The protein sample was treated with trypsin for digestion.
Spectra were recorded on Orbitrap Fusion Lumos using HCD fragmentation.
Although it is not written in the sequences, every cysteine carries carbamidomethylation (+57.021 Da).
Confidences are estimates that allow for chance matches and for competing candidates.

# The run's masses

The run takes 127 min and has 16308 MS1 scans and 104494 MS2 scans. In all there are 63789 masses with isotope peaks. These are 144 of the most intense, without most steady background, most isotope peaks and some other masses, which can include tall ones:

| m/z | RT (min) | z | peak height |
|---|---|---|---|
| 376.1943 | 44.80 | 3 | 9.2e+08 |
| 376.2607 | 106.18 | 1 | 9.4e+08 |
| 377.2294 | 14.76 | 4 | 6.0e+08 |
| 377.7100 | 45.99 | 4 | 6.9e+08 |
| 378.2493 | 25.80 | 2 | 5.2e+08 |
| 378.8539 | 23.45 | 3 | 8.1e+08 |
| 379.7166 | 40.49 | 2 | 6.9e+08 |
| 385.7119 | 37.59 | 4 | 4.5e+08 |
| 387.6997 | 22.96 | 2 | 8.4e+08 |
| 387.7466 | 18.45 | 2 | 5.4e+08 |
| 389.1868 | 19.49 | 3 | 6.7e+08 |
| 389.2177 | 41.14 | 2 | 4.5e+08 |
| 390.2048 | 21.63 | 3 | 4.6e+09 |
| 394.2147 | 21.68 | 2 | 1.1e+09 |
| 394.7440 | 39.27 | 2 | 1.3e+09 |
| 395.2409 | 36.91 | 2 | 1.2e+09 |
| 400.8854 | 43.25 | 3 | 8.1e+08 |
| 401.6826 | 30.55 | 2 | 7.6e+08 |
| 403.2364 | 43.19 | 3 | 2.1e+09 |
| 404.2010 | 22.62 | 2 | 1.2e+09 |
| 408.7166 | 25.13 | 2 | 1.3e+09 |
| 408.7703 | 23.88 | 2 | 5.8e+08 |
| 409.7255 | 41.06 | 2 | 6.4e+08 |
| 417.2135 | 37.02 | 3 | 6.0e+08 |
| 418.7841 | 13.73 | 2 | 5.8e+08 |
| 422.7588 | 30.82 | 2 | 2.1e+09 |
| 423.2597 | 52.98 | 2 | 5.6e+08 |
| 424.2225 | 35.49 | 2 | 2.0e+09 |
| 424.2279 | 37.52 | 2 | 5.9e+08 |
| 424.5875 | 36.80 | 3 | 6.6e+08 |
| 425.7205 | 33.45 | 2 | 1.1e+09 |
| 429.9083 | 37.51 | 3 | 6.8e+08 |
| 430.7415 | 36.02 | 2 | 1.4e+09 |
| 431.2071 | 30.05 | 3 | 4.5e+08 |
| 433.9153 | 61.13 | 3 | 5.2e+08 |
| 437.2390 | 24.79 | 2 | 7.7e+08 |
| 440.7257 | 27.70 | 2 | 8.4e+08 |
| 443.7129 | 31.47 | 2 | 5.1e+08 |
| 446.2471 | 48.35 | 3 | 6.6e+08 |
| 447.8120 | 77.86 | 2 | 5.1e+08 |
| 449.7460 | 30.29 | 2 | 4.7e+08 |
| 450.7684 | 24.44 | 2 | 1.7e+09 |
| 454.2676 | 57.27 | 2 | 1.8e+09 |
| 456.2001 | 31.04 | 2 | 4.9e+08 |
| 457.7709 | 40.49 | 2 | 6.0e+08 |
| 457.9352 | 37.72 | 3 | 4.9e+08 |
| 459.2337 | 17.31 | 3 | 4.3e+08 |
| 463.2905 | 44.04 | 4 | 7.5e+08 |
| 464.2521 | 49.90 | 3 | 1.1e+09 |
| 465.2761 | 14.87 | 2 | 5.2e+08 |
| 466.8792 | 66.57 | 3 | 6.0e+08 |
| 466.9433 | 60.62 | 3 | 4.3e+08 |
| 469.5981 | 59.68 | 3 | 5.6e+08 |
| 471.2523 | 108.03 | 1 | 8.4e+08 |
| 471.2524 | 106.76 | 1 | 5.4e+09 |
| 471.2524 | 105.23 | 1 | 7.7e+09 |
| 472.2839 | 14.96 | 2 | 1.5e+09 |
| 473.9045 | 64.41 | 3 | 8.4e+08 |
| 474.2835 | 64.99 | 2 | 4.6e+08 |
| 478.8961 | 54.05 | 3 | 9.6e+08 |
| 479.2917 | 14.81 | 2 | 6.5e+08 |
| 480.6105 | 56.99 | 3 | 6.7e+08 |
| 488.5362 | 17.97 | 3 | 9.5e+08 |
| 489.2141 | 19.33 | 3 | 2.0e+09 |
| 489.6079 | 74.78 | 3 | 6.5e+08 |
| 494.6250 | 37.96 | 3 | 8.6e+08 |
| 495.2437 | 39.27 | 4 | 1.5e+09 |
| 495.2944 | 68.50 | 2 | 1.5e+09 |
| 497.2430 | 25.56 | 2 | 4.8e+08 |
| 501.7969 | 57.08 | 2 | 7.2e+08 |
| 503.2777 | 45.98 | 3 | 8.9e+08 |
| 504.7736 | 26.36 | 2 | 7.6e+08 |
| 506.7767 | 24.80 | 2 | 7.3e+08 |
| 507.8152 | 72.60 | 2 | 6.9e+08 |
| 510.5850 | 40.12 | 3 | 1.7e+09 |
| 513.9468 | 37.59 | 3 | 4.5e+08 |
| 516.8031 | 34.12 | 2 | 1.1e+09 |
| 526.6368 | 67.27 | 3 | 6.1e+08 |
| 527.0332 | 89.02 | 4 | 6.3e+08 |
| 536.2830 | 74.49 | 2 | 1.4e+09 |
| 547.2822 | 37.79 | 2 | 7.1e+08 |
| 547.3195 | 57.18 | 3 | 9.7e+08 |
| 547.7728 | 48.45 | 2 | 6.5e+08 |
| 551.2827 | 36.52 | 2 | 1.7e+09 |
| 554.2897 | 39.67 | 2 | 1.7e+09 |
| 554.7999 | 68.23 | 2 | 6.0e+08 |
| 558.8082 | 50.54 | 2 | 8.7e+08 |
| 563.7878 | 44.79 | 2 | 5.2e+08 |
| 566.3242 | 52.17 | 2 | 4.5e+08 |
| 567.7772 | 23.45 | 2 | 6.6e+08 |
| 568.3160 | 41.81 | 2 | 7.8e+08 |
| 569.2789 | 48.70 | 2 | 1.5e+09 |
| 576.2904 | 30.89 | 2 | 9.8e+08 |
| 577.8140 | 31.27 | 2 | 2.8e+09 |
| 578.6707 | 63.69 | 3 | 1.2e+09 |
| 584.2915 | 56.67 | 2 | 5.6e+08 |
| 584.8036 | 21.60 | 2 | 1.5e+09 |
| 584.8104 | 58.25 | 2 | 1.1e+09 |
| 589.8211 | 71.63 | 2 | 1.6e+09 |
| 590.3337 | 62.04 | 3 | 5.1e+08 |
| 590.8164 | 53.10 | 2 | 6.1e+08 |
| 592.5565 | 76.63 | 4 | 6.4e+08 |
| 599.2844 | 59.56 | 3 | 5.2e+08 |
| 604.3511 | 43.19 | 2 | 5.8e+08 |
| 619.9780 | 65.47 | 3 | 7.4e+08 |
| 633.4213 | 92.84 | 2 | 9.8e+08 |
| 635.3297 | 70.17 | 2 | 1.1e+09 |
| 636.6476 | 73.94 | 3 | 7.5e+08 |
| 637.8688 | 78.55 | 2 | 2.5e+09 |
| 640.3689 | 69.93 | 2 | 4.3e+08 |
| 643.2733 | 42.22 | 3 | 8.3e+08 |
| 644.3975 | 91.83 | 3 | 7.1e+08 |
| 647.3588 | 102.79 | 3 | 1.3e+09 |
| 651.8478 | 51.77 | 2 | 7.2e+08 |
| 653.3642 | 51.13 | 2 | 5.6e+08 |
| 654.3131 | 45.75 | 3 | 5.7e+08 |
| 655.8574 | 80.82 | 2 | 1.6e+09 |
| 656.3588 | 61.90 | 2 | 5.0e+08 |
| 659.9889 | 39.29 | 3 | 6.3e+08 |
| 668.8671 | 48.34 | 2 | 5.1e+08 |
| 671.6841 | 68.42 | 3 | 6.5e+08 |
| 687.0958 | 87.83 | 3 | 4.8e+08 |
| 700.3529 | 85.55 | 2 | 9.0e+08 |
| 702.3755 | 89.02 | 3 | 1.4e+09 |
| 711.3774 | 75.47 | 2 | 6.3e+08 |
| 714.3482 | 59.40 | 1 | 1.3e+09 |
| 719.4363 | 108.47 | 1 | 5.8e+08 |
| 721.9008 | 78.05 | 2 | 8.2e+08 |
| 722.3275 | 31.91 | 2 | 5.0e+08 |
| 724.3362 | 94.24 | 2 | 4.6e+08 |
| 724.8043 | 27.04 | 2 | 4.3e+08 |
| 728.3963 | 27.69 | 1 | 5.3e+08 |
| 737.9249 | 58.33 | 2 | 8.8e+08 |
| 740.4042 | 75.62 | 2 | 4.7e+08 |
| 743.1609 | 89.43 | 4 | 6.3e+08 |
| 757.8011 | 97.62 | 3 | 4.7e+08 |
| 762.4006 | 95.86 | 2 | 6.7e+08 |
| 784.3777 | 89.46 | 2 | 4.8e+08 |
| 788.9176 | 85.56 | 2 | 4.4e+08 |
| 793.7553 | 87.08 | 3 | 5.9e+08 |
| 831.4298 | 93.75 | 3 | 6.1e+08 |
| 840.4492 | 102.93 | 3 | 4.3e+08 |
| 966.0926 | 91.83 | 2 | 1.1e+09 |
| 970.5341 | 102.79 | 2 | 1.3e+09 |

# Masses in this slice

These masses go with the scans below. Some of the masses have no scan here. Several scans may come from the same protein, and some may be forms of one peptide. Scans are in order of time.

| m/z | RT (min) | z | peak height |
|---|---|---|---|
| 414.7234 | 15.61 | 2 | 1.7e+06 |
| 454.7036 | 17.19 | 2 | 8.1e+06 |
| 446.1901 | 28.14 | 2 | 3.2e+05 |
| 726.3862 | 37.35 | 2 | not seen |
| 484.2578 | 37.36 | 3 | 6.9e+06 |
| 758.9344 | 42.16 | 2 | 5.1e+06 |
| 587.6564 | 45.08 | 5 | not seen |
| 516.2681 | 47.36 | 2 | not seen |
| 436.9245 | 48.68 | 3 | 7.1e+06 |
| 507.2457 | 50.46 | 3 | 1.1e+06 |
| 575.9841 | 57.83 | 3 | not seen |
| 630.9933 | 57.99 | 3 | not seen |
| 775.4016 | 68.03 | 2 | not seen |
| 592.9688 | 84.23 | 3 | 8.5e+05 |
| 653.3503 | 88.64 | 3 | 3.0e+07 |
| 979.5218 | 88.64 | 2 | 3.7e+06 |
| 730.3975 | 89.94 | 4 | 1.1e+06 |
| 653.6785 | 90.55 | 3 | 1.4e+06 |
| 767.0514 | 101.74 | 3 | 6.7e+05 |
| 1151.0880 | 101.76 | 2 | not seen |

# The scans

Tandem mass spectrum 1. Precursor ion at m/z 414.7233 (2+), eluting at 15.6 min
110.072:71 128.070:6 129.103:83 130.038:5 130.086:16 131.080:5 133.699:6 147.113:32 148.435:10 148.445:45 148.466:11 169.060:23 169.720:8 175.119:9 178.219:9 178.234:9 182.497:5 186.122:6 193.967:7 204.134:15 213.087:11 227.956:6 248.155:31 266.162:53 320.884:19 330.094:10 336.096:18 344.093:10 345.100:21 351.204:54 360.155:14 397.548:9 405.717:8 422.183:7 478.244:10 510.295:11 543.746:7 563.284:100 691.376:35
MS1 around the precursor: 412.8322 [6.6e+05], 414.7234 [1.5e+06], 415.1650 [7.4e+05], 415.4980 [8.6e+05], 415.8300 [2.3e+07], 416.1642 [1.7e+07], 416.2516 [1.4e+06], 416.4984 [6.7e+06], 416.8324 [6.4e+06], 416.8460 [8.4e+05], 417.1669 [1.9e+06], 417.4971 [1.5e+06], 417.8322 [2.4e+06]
Ion assignments: 147.113 (y1) | 204.134 (y2) | 351.204 (y3) | 563.284 (y5) | 691.376 (y6) | 266.162 (b2) | 478.244 (b4) | 129.103 (y1-H2O) | 130.086 (y1-NH3) | 186.122 (y2-H2O) | 405.717 (parent-H2O^2) | 213.087 (int. PD) | 360.155 (int. PDF) | 110.072 (H immonium)
Proposed peptides: {"HKPDFGK": "99%"}

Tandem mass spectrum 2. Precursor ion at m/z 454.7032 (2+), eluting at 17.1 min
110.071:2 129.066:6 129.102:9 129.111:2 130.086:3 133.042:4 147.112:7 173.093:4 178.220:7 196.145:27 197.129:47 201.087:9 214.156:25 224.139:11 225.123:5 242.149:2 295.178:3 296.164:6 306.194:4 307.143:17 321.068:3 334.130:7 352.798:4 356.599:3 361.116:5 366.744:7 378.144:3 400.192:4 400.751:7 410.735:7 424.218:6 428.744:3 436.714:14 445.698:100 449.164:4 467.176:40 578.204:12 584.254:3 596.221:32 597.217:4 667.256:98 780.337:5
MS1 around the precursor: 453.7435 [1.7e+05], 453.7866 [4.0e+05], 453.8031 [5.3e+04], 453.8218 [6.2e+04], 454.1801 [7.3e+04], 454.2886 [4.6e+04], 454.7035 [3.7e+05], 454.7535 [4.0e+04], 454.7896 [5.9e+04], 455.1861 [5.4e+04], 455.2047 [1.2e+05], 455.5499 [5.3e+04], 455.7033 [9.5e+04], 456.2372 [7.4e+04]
Ion assignments: 147.112 (y1) | 307.143 (y2) | 467.176 (y3) | 596.221 (y4) | 667.256 (y5) | 334.130 (y5^2) | 780.337 (y6) | 242.149 (b2) | 129.102 (y1-H2O) | 130.086 (y1-NH3) | 449.164 (y3-H2O) | 578.204 (y4-H2O) | 224.139 (b2-H2O) | 225.123 (b2-NH3) | 295.178 (b3-H2O) | 296.164 (b3-NH3) | 424.218 (b4-H2O) | 584.254 (b5-H2O) | 214.156 (a2) | 445.698 (parent-H2O^2) | 173.093 (int. AE-CO) | 201.087 (int. AE) | 321.068 (int. CC) | 361.116 (int. AEC) | 133.042 (C(cam) immonium)
Proposed peptides: {"QIAECCK": "99%"}

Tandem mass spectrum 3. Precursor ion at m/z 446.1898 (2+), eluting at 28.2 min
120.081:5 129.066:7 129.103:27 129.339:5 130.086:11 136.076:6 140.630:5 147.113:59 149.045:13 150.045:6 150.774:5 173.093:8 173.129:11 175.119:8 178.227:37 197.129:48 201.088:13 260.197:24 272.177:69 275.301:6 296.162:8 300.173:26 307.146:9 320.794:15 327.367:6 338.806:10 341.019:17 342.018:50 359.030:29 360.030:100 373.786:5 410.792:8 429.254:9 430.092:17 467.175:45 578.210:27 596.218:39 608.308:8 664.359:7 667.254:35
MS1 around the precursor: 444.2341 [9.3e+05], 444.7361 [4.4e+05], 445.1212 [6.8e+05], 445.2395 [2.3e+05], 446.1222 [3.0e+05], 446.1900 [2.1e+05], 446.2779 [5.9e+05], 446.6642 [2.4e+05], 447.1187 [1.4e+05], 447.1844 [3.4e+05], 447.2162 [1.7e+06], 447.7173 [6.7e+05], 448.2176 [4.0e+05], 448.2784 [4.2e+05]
Relative to scan 2, the neutral mass is about 17.03 Da lighter. Recurring here: that scan's y1, y2, y3, y4 and y5.
Ion assignments: 147.113 (y1) | 307.146 (y2) | 467.175 (y3) | 596.218 (y4) | 667.254 (y5) | 296.162 (b3) | 129.103 (y1-H2O) | 130.086 (y1-NH3) | 578.210 (y4-H2O) | 197.129 (a2)
Proposed peptides: {"[-17.0265]-QIAECCK": "99%"}

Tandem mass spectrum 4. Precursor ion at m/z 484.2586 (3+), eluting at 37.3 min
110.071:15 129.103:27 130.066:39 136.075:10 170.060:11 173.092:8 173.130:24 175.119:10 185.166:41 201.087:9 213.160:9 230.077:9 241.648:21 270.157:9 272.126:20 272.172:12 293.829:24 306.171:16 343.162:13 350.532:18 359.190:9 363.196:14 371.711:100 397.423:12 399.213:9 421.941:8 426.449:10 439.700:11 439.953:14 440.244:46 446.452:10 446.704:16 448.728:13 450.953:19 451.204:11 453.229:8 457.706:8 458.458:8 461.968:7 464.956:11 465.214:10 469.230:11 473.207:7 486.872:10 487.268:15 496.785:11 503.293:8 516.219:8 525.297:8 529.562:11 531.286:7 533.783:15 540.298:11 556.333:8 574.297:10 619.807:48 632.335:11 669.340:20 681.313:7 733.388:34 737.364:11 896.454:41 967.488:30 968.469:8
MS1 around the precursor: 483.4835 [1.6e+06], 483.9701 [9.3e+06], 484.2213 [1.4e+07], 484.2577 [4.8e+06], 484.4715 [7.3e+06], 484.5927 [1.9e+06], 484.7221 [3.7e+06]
Ion assignments: 175.119 (y1) | 503.293 (y4) | 632.335 (y5) | 733.388 (y6) | 896.454 (y7) | 448.728 (y7^2) | 967.488 (y8) | 533.783 (y9^2) | 619.807 (y11^2) | 669.340 (y12^2) | 213.160 (b2) | 574.297 (b11^2) | 185.166 (a2) | 272.126 (int. VGD) | 343.162 (int. GDVA) | 136.075 (Y immonium)
Proposed peptides: {"IVGDVAYTEAKER": "99%"}

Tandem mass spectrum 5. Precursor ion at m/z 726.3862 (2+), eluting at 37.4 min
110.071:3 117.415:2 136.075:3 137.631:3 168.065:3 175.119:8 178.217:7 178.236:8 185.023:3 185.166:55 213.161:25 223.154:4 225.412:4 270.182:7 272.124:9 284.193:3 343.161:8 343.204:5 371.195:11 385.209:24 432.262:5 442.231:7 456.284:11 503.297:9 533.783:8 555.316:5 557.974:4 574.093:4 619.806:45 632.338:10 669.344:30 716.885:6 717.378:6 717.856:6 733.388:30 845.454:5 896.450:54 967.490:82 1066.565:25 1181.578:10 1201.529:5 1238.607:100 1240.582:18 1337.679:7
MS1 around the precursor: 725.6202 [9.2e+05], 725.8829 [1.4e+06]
Ion assignments: 175.119 (y1) | 432.262 (y3) | 503.297 (y4) | 632.338 (y5) | 733.388 (y6) | 896.450 (y7) | 967.490 (y8) | 1066.565 (y9) | 533.783 (y9^2) | 1181.578 (y10) | 1238.607 (y11) | 619.806 (y11^2) | 1337.679 (y12) | 669.344 (y12^2) | 213.161 (b2) | 270.182 (b3) | 385.209 (b4) | 555.316 (b6) | 185.166 (a2) | 716.885 (parent-H2O^2) | 717.378 (parent-NH3^2) | 272.124 (int. VGD) | 343.161 (int. GDVA) | 371.195 (int. VGDV) | 136.075 (Y immonium)
Proposed peptides: {"IVGDVAYTEAKER as its M+1 isotope": "99%"}

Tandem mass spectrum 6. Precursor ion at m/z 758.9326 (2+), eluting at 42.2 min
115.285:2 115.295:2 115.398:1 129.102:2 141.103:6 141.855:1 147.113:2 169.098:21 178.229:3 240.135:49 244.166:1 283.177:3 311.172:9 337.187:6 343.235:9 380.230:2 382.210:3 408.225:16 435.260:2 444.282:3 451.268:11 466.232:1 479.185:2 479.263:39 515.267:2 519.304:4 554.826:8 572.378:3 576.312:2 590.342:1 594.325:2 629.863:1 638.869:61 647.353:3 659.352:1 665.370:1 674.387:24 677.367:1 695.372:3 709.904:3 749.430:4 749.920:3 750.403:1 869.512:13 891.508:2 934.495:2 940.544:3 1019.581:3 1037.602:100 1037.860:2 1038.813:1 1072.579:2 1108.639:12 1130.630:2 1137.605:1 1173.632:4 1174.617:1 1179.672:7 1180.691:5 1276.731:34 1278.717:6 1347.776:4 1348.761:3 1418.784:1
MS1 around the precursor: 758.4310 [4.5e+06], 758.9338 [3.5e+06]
Ion assignments: 147.113 (y1) | 244.166 (y2) | 311.172 (b4) | 382.210 (b5) | 479.263 (b6) | 129.102 (y1-H2O) | 677.367 (b13-NH3^2) | 283.177 (a4) | 451.268 (a6) | 749.920 (parent-H2O^2)
Proposed peptides: {"AAAPAPCRPRPKPK": "45%"}

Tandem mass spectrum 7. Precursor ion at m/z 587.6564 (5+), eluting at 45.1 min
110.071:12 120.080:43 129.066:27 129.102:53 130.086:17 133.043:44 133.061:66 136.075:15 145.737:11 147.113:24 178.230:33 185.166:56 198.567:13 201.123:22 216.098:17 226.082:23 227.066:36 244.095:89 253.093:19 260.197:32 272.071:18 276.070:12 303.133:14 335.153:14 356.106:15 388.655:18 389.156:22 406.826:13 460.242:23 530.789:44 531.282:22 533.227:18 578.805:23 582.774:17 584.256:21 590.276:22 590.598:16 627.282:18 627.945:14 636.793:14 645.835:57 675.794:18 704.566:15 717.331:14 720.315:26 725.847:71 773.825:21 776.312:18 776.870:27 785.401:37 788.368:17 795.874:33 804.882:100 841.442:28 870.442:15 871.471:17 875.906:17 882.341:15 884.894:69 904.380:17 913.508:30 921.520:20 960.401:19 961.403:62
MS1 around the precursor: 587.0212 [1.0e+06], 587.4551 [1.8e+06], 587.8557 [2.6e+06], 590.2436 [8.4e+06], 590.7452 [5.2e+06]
Ion assignments: 147.113 (y1) | 260.197 (y2) | 785.401 (y6) | 913.508 (y7) | 530.789 (y8^2) | 645.835 (y10^2) | 725.847 (y11^2) | 804.882 (y13^2) | 884.894 (y14^2) | 590.276 (y14^3) | 244.095 (b2) | 388.655 (b6^2) | 129.102 (y1-H2O) | 130.086 (y1-NH3) | 717.331 (y11-NH3^2) | 795.874 (y13-H2O^2) | 875.906 (y14-H2O^2) | 226.082 (b2-H2O) | 227.066 (b2-NH3) | 356.106 (b3-NH3) | 216.098 (a2) | 110.071 (H immonium) | 120.080 (F immonium) | 133.043 (C(cam) immonium) | 389.156 (b6^2+i)
Proposed peptides: {"DQECDKFNQCGTCTEFKECHVIK as its M+1 isotope": "98%"}

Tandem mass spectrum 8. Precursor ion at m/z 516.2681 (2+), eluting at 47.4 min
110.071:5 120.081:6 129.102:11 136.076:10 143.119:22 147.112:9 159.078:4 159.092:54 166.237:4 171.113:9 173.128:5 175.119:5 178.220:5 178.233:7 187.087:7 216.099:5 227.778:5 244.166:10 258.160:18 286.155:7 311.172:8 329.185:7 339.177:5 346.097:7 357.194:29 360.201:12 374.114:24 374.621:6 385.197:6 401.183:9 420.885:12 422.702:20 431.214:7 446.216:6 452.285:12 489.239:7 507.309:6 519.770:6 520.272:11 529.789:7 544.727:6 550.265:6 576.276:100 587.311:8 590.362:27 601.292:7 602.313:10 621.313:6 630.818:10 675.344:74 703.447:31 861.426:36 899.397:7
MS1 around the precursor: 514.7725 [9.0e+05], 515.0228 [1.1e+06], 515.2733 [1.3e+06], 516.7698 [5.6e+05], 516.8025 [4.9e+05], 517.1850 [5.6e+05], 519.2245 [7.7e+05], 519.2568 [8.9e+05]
Ion assignments: 175.119 (y1) | 360.201 (y3) | 489.239 (y4) | 576.276 (y5) | 675.344 (y6) | 861.426 (y7) | 431.214 (y7^2) | 171.113 (b2) | 357.194 (b3) | 286.155 (y2-NH3) | 422.702 (y7-NH3^2) | 339.177 (b3-H2O) | 143.119 (a2) | 159.092 (W immonium)
Proposed peptides: {"GLWVSEGQR": "99%"}

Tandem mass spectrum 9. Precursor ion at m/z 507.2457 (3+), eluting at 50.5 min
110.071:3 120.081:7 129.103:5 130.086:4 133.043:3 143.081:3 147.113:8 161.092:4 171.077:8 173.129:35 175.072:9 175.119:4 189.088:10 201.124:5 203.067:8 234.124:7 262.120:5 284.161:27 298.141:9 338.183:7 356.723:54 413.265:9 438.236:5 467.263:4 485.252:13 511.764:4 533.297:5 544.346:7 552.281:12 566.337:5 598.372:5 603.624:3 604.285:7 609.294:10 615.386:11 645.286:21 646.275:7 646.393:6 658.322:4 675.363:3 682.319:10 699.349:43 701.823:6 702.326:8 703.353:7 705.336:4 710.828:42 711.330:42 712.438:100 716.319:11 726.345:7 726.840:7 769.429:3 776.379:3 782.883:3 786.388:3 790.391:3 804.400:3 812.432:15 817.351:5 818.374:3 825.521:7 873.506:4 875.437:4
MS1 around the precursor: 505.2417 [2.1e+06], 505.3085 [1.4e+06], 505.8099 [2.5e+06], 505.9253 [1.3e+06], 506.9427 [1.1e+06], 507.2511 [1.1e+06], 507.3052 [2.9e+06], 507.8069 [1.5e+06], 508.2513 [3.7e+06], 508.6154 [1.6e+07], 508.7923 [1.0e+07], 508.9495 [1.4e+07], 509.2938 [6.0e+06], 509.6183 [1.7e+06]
Ion assignments: 175.119 (y1) | 338.183 (y2) | 485.252 (y3) | 645.286 (y4) | 716.319 (y5) | 682.319 (y10^2) | 710.828 (y11^2) | 703.353 (b6) | 804.400 (b7) | 875.437 (b8) | 701.823 (y11-H2O^2) | 786.388 (b7-H2O) | 129.103 (a2) | 120.081 (F immonium) | 133.043 (C(cam) immonium) | 702.326 (y11-H2O^2+i) | 711.330 (y11^2+i)
Proposed peptides: {"VGNRFETACFYR": "99%"}
Likely interfering peptide: STLPAGIQVK, 2+, precursor 507.30. Ions: 147.113 (y1) | 189.088 (b2) | 544.346 (y5) | 615.386 (y6) | 712.438 (y7) | 825.521 (y8)

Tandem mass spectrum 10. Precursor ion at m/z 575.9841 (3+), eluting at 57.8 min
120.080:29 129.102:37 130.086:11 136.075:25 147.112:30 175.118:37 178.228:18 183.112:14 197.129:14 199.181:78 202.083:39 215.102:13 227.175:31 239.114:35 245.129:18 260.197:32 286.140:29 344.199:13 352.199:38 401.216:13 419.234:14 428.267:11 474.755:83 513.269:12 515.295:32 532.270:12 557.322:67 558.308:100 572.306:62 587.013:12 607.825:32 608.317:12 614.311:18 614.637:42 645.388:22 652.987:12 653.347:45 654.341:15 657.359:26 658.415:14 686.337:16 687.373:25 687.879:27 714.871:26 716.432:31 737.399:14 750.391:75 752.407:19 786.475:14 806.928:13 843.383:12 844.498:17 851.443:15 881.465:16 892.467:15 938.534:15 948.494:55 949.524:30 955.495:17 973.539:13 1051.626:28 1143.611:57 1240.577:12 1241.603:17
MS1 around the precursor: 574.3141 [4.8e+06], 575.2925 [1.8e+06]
Ion assignments: 147.112 (y1) | 645.388 (y6) | 716.432 (y7) | 844.498 (y8) | 973.539 (y9) | 687.373 (y13^2) | 239.114 (b2) | 352.199 (b3) | 653.347 (b6) | 752.407 (b7) | 881.465 (b8) | 129.102 (y1-H2O) | 130.086 (y1-NH3) | 532.270 (b10-NH3^2) | 120.080 (F immonium) | 687.879 (y13^2+i)
Proposed peptides: {"THLPGFVEQADALKAK as its M+1 isotope": "99%"}

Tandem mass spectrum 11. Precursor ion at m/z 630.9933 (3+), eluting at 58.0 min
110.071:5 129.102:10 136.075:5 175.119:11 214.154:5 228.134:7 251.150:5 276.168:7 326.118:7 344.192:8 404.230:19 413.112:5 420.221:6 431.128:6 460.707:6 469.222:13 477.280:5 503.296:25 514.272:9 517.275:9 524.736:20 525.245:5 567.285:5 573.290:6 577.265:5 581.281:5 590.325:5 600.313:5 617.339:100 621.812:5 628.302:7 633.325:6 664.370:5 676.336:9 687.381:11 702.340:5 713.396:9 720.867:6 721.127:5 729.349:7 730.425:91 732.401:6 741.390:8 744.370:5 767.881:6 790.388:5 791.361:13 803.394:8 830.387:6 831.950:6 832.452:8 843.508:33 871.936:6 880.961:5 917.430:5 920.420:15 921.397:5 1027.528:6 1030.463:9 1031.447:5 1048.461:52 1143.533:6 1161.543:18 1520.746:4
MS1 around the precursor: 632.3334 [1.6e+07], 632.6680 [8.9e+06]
Ion assignments: 175.119 (y1) | 276.168 (y2) | 404.230 (y3) | 503.296 (y4) | 617.339 (y5) | 730.425 (y6) | 843.508 (y7) | 577.265 (b5) | 676.336 (b6) | 791.361 (b7) | 920.420 (b8) | 460.707 (b8^2) | 1048.461 (b9) | 524.736 (b9^2) | 1161.543 (b10) | 581.281 (b10^2) | 744.370 (b13^2) | 600.313 (y5-NH3) | 713.396 (y6-NH3) | 477.280 (y8-H2O^2) | 1030.463 (b9-H2O) | 1031.447 (b9-NH3) | 1143.533 (b10-H2O) | 228.134 (int. LN)
Proposed peptides: {"MSTKEVDEQLLNVQTR": "99%"}

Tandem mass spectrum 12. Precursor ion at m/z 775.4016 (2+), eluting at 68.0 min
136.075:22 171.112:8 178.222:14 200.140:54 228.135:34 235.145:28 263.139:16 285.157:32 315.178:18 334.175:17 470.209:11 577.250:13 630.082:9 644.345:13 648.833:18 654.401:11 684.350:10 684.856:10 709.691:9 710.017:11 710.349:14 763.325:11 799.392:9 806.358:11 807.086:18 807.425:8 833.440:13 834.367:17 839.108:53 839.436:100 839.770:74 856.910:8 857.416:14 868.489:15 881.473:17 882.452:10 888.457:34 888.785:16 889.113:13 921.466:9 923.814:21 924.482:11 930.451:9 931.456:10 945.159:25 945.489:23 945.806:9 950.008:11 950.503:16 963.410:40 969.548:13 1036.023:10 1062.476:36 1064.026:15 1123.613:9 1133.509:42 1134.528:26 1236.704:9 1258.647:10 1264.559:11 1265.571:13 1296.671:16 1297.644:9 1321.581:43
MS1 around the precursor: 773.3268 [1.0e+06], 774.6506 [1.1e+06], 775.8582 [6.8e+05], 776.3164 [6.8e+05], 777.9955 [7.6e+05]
Ion assignments: 839.436 (y7) | 171.112 (b2) | 924.482 (b9)
Proposed peptides: {"GLPQSVERGCPPPR": "25%"}

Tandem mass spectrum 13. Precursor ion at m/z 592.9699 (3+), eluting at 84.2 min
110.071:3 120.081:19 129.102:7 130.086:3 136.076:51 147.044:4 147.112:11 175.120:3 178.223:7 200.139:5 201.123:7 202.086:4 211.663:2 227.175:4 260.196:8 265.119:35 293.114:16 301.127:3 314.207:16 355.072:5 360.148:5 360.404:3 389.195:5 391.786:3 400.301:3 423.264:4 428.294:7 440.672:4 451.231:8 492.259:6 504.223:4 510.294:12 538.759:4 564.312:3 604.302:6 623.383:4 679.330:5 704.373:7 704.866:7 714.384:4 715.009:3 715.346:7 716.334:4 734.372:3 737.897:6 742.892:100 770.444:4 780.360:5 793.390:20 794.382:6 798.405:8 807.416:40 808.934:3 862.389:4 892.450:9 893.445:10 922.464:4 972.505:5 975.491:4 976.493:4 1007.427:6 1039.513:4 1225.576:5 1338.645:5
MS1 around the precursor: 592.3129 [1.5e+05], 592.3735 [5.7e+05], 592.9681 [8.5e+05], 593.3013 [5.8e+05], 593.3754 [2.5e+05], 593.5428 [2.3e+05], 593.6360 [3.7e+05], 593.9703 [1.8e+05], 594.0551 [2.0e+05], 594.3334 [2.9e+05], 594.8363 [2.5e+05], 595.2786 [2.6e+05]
Ion assignments: 147.112 (y1) | 260.196 (y2) | 423.264 (y3) | 510.294 (y4) | 623.383 (y5) | 770.444 (y6) | 972.505 (y8) | 714.384 (y12^2) | 742.892 (y13^2) | 807.416 (y14^2) | 293.114 (b2) | 1007.427 (b9) | 504.223 (b9^2) | 129.102 (y1-H2O) | 130.086 (y1-NH3) | 734.372 (y13-NH3^2) | 798.405 (y14-H2O^2) | 265.119 (a2) | 201.123 (int. LS) | 120.081 (F immonium) | 136.076 (Y immonium)
Proposed peptides: {"YEGGRELSDFISYLK": "99%"}

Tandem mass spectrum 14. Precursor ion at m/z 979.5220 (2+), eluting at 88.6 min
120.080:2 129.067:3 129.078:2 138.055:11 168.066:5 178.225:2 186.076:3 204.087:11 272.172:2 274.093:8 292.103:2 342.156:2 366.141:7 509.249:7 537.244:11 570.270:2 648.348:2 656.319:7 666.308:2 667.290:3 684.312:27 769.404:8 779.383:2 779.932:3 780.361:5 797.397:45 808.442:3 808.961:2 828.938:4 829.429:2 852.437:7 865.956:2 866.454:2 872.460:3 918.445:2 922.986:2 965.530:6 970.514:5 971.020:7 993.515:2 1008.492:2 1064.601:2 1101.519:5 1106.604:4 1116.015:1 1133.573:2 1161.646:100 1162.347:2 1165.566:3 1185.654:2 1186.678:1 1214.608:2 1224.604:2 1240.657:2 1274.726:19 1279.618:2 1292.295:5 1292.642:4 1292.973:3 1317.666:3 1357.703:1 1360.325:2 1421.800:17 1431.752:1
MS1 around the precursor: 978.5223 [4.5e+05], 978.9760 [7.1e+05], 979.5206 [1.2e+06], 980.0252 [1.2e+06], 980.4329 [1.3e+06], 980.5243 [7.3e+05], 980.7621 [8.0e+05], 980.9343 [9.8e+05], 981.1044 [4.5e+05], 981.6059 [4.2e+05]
Ion assignments: 272.172 (y2) | 648.348 (y6) | 852.437 (y8) | 965.530 (y9) | 1064.601 (y10) | 1161.646 (y11) | 1274.726 (y12) | 1421.800 (y13) | 779.932 (y14^2) | 808.442 (y15^2) | 865.956 (y16^2) | 922.986 (y17^2) | 537.244 (b5) | 684.312 (b6) | 797.397 (b7) | 993.515 (b9) | 1106.604 (b10) | 667.290 (b6-NH3) | 779.383 (b7-H2O) | 509.249 (a5) | 656.319 (a6) | 769.404 (a7) | 970.514 (parent-H2O^2) | 342.156 (int. GHF) | 120.080 (F immonium) | 866.454 (y16^2+i) | 971.020 (parent-H2O^2+i)
Proposed peptides: {"LNDGHFIPVLGFGTFAPR": "99%"}

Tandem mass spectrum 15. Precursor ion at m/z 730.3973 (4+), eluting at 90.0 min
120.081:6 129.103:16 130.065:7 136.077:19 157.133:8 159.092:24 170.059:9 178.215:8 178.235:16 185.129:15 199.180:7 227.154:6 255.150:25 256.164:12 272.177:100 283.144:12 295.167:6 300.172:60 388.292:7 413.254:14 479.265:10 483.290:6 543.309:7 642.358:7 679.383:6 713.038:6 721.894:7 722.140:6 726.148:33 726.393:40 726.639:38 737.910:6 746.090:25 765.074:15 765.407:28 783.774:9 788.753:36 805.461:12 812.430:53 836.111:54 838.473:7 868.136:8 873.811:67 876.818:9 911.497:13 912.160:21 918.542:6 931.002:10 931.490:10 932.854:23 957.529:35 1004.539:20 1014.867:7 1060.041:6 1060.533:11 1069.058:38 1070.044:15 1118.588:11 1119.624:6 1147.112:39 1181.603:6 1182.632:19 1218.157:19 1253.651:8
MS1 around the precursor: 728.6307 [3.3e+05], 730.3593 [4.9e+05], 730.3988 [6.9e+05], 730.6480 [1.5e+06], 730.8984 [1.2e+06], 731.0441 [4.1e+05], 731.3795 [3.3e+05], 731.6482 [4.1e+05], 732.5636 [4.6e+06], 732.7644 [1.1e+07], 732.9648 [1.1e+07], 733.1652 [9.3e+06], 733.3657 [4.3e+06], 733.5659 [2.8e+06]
Ion assignments: 388.292 (y3) | 957.529 (y8) | 479.265 (y8^2) | 543.309 (y9^2) | 737.910 (y12^2) | 931.002 (y15^2) | 1004.539 (y16^2) | 1069.058 (y17^2) | 713.038 (y17^3) | 1118.588 (y18^2) | 1147.112 (y19^2) | 765.074 (y19^3) | 1182.632 (y20^2) | 788.753 (y20^3) | 1218.157 (y21^2) | 812.430 (y21^3) | 1253.651 (y22^2) | 836.111 (y22^3) | 873.811 (y23^3) | 300.172 (b2) | 413.254 (b3) | 911.497 (b9) | 129.103 (y1-H2O) | 1060.041 (y17-H2O^2) | 1060.533 (y17-NH3^2) | 272.177 (a2) | 726.148 (parent-NH3^4) | 157.133 (int. LA-CO) | 185.129 (int. LA) | 256.164 (int. LAA) | 120.081 (F immonium) | 159.092 (W immonium) | 726.393 (parent-NH3^4+i) | 726.639 (parent-NH3^4+2i) | 765.407 (y19^3+i)
Proposed peptides: {"WLLAAAGVEFEEKFIEKPEDLDKLK": "99%"}

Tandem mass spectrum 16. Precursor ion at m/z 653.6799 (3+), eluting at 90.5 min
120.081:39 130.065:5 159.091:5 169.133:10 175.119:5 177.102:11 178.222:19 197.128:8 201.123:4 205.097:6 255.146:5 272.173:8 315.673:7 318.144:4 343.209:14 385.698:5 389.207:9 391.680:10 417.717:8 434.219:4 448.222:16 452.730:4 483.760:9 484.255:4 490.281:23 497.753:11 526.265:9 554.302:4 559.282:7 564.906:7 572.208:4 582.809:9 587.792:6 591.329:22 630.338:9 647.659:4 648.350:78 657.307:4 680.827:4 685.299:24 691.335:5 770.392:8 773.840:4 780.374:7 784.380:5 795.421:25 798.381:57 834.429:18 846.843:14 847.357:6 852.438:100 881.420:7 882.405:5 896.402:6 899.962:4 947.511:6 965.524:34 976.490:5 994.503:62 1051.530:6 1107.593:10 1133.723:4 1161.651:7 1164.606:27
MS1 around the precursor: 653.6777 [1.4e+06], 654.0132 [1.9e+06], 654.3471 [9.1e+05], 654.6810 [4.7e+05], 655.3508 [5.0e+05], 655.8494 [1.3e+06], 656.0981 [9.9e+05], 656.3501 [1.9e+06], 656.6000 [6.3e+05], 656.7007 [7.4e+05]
Compared with scan 14, the neutral mass is about 0.99 Da heavier. Shared peaks include that scan's y2, y6, y8, y9 and y11. Moved by the same mass: that scan's b6 to 685.299, b7 to 798.381, b9 to 994.503, b10 to 1107.593.
Ion assignments: 175.119 (y1) | 272.173 (y2) | 343.209 (y3) | 490.281 (y4) | 591.329 (y5) | 648.350 (y6) | 795.421 (y7) | 852.438 (y8) | 965.524 (y9) | 1161.651 (y11) | 685.299 (b6) | 798.381 (b7) | 448.222 (b8^2) | 994.503 (b9) | 497.753 (b9^2) | 1107.593 (b10) | 554.302 (b10^2) | 1164.606 (b11) | 582.809 (b11^2) | 255.146 (y2-NH3) | 630.338 (y6-H2O) | 315.673 (y6-H2O^2) | 389.207 (y7-H2O^2) | 834.429 (y8-H2O) | 417.717 (y8-H2O^2) | 947.511 (y9-H2O) | 780.374 (b7-H2O) | 976.490 (b9-H2O) | 201.123 (a2) | 169.133 (int. PV-CO) | 177.102 (int. GF-CO) | 197.128 (int. PV) | 205.097 (int. GF) | 120.081 (F immonium)
Proposed peptides: {"LN[+0.9840]DGHFIPVLGFGTFAPR": "95%"}

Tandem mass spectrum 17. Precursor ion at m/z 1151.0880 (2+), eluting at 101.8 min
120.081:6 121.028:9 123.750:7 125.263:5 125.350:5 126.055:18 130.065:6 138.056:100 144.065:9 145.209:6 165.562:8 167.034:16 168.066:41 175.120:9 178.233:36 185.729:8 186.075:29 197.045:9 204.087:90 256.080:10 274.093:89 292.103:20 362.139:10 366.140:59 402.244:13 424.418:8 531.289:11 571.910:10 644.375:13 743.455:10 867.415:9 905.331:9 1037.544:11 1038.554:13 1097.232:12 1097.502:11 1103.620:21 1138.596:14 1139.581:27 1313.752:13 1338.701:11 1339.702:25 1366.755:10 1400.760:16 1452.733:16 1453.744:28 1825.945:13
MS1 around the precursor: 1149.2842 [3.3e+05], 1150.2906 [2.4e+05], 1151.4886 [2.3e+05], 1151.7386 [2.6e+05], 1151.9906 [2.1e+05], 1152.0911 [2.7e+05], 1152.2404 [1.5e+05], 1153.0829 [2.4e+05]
Ion assignments: 175.120 (y1) | 402.244 (y3) | 531.289 (y4) | 644.375 (y5) | 743.455 (y6) | 1037.544 (y8) | 1138.596 (y9) | 1338.701 (y11) | 1452.733 (y12) | 362.139 (b3) | 1038.554 (y8+i) | 1339.702 (y11+i) | 1453.744 (y12+i)
Proposed peptides: {"ETMLSDGLNSLTYMVLEVQR as its M+2 isotope": "80%", "ETMLSDGLN[+0.9840]SLTYMVLEVQR as its M+1 isotope": "10%"}
A deamidated peptide is hard to tell from a heavier isotope of the unmodified one.

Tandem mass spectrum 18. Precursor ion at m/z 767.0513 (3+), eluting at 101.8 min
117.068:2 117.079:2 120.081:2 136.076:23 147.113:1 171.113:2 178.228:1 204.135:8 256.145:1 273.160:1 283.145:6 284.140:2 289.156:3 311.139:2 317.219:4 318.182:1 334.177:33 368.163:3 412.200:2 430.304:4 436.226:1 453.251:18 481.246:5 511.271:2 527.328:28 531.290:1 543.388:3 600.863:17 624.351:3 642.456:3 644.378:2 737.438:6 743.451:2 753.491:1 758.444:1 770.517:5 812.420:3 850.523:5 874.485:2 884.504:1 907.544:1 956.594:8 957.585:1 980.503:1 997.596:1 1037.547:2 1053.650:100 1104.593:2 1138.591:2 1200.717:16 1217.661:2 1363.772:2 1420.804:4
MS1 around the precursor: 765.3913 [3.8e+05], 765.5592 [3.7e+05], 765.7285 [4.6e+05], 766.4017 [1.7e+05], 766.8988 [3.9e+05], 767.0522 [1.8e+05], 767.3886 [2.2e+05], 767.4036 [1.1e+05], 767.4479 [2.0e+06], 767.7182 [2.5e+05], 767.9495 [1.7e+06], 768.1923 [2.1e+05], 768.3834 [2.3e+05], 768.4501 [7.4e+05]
Ion assignments: 531.290 (y4) | 644.378 (y5) | 743.451 (y6) | 874.485 (y7) | 1037.547 (y8) | 1138.591 (y9) | 136.076 (Y immonium)
Proposed peptides: {"ETMLSDGLNSLTYMVLEVQR": "90%"}
Likely interfering peptide: LGYFPWQVLLLGK, 2+, precursor 767.45. Ions: 147.113 (y1) | 171.113 (b2) | 204.135 (y2) | 317.219 (y3) | 334.177 (b3) | 430.304 (y4) | 481.246 (b4) | 543.388 (y5) | 642.456 (y6) | 770.517 (y7) | 956.594 (y8) | 1053.650 (y9) | 1104.593 (b9) | 1200.717 (y10) | 1420.804 (y12)

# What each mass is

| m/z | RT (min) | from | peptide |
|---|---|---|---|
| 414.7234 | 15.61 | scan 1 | HKPDFGK |
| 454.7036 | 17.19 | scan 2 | QIAECCK |
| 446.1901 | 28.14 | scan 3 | [-17.0265]-QIAECCK |
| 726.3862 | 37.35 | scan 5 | IVGDVAYTEAKER as its M+1 isotope |
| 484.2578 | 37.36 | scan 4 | IVGDVAYTEAKER |
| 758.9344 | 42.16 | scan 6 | AAAPAPCRPRPKPK (only a guess) |
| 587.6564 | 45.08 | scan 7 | DQECDKFNQCGTCTEFKECHVIK as its M+1 isotope |
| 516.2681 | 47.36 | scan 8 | GLWVSEGQR |
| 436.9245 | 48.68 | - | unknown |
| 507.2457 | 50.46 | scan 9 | VGNRFETACFYR |
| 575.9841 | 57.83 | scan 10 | THLPGFVEQADALKAK as its M+1 isotope |
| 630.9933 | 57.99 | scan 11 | MSTKEVDEQLLNVQTR |
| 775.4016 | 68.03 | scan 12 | GLPQSVERGCPPPR (only a guess) |
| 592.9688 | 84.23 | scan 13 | YEGGRELSDFISYLK |
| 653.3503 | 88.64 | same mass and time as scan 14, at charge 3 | LNDGHFIPVLGFGTFAPR |
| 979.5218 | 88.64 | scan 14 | LNDGHFIPVLGFGTFAPR |
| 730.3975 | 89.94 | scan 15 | WLLAAAGVEFEEKFIEKPEDLDKLK |
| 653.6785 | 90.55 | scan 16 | LN[+0.9840]DGHFIPVLGFGTFAPR |
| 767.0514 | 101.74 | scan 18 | ETMLSDGLNSLTYMVLEVQR |
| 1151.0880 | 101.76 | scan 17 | ETMLSDGLNSLTYMVLEVQR as its M+2 isotope (uncertain) |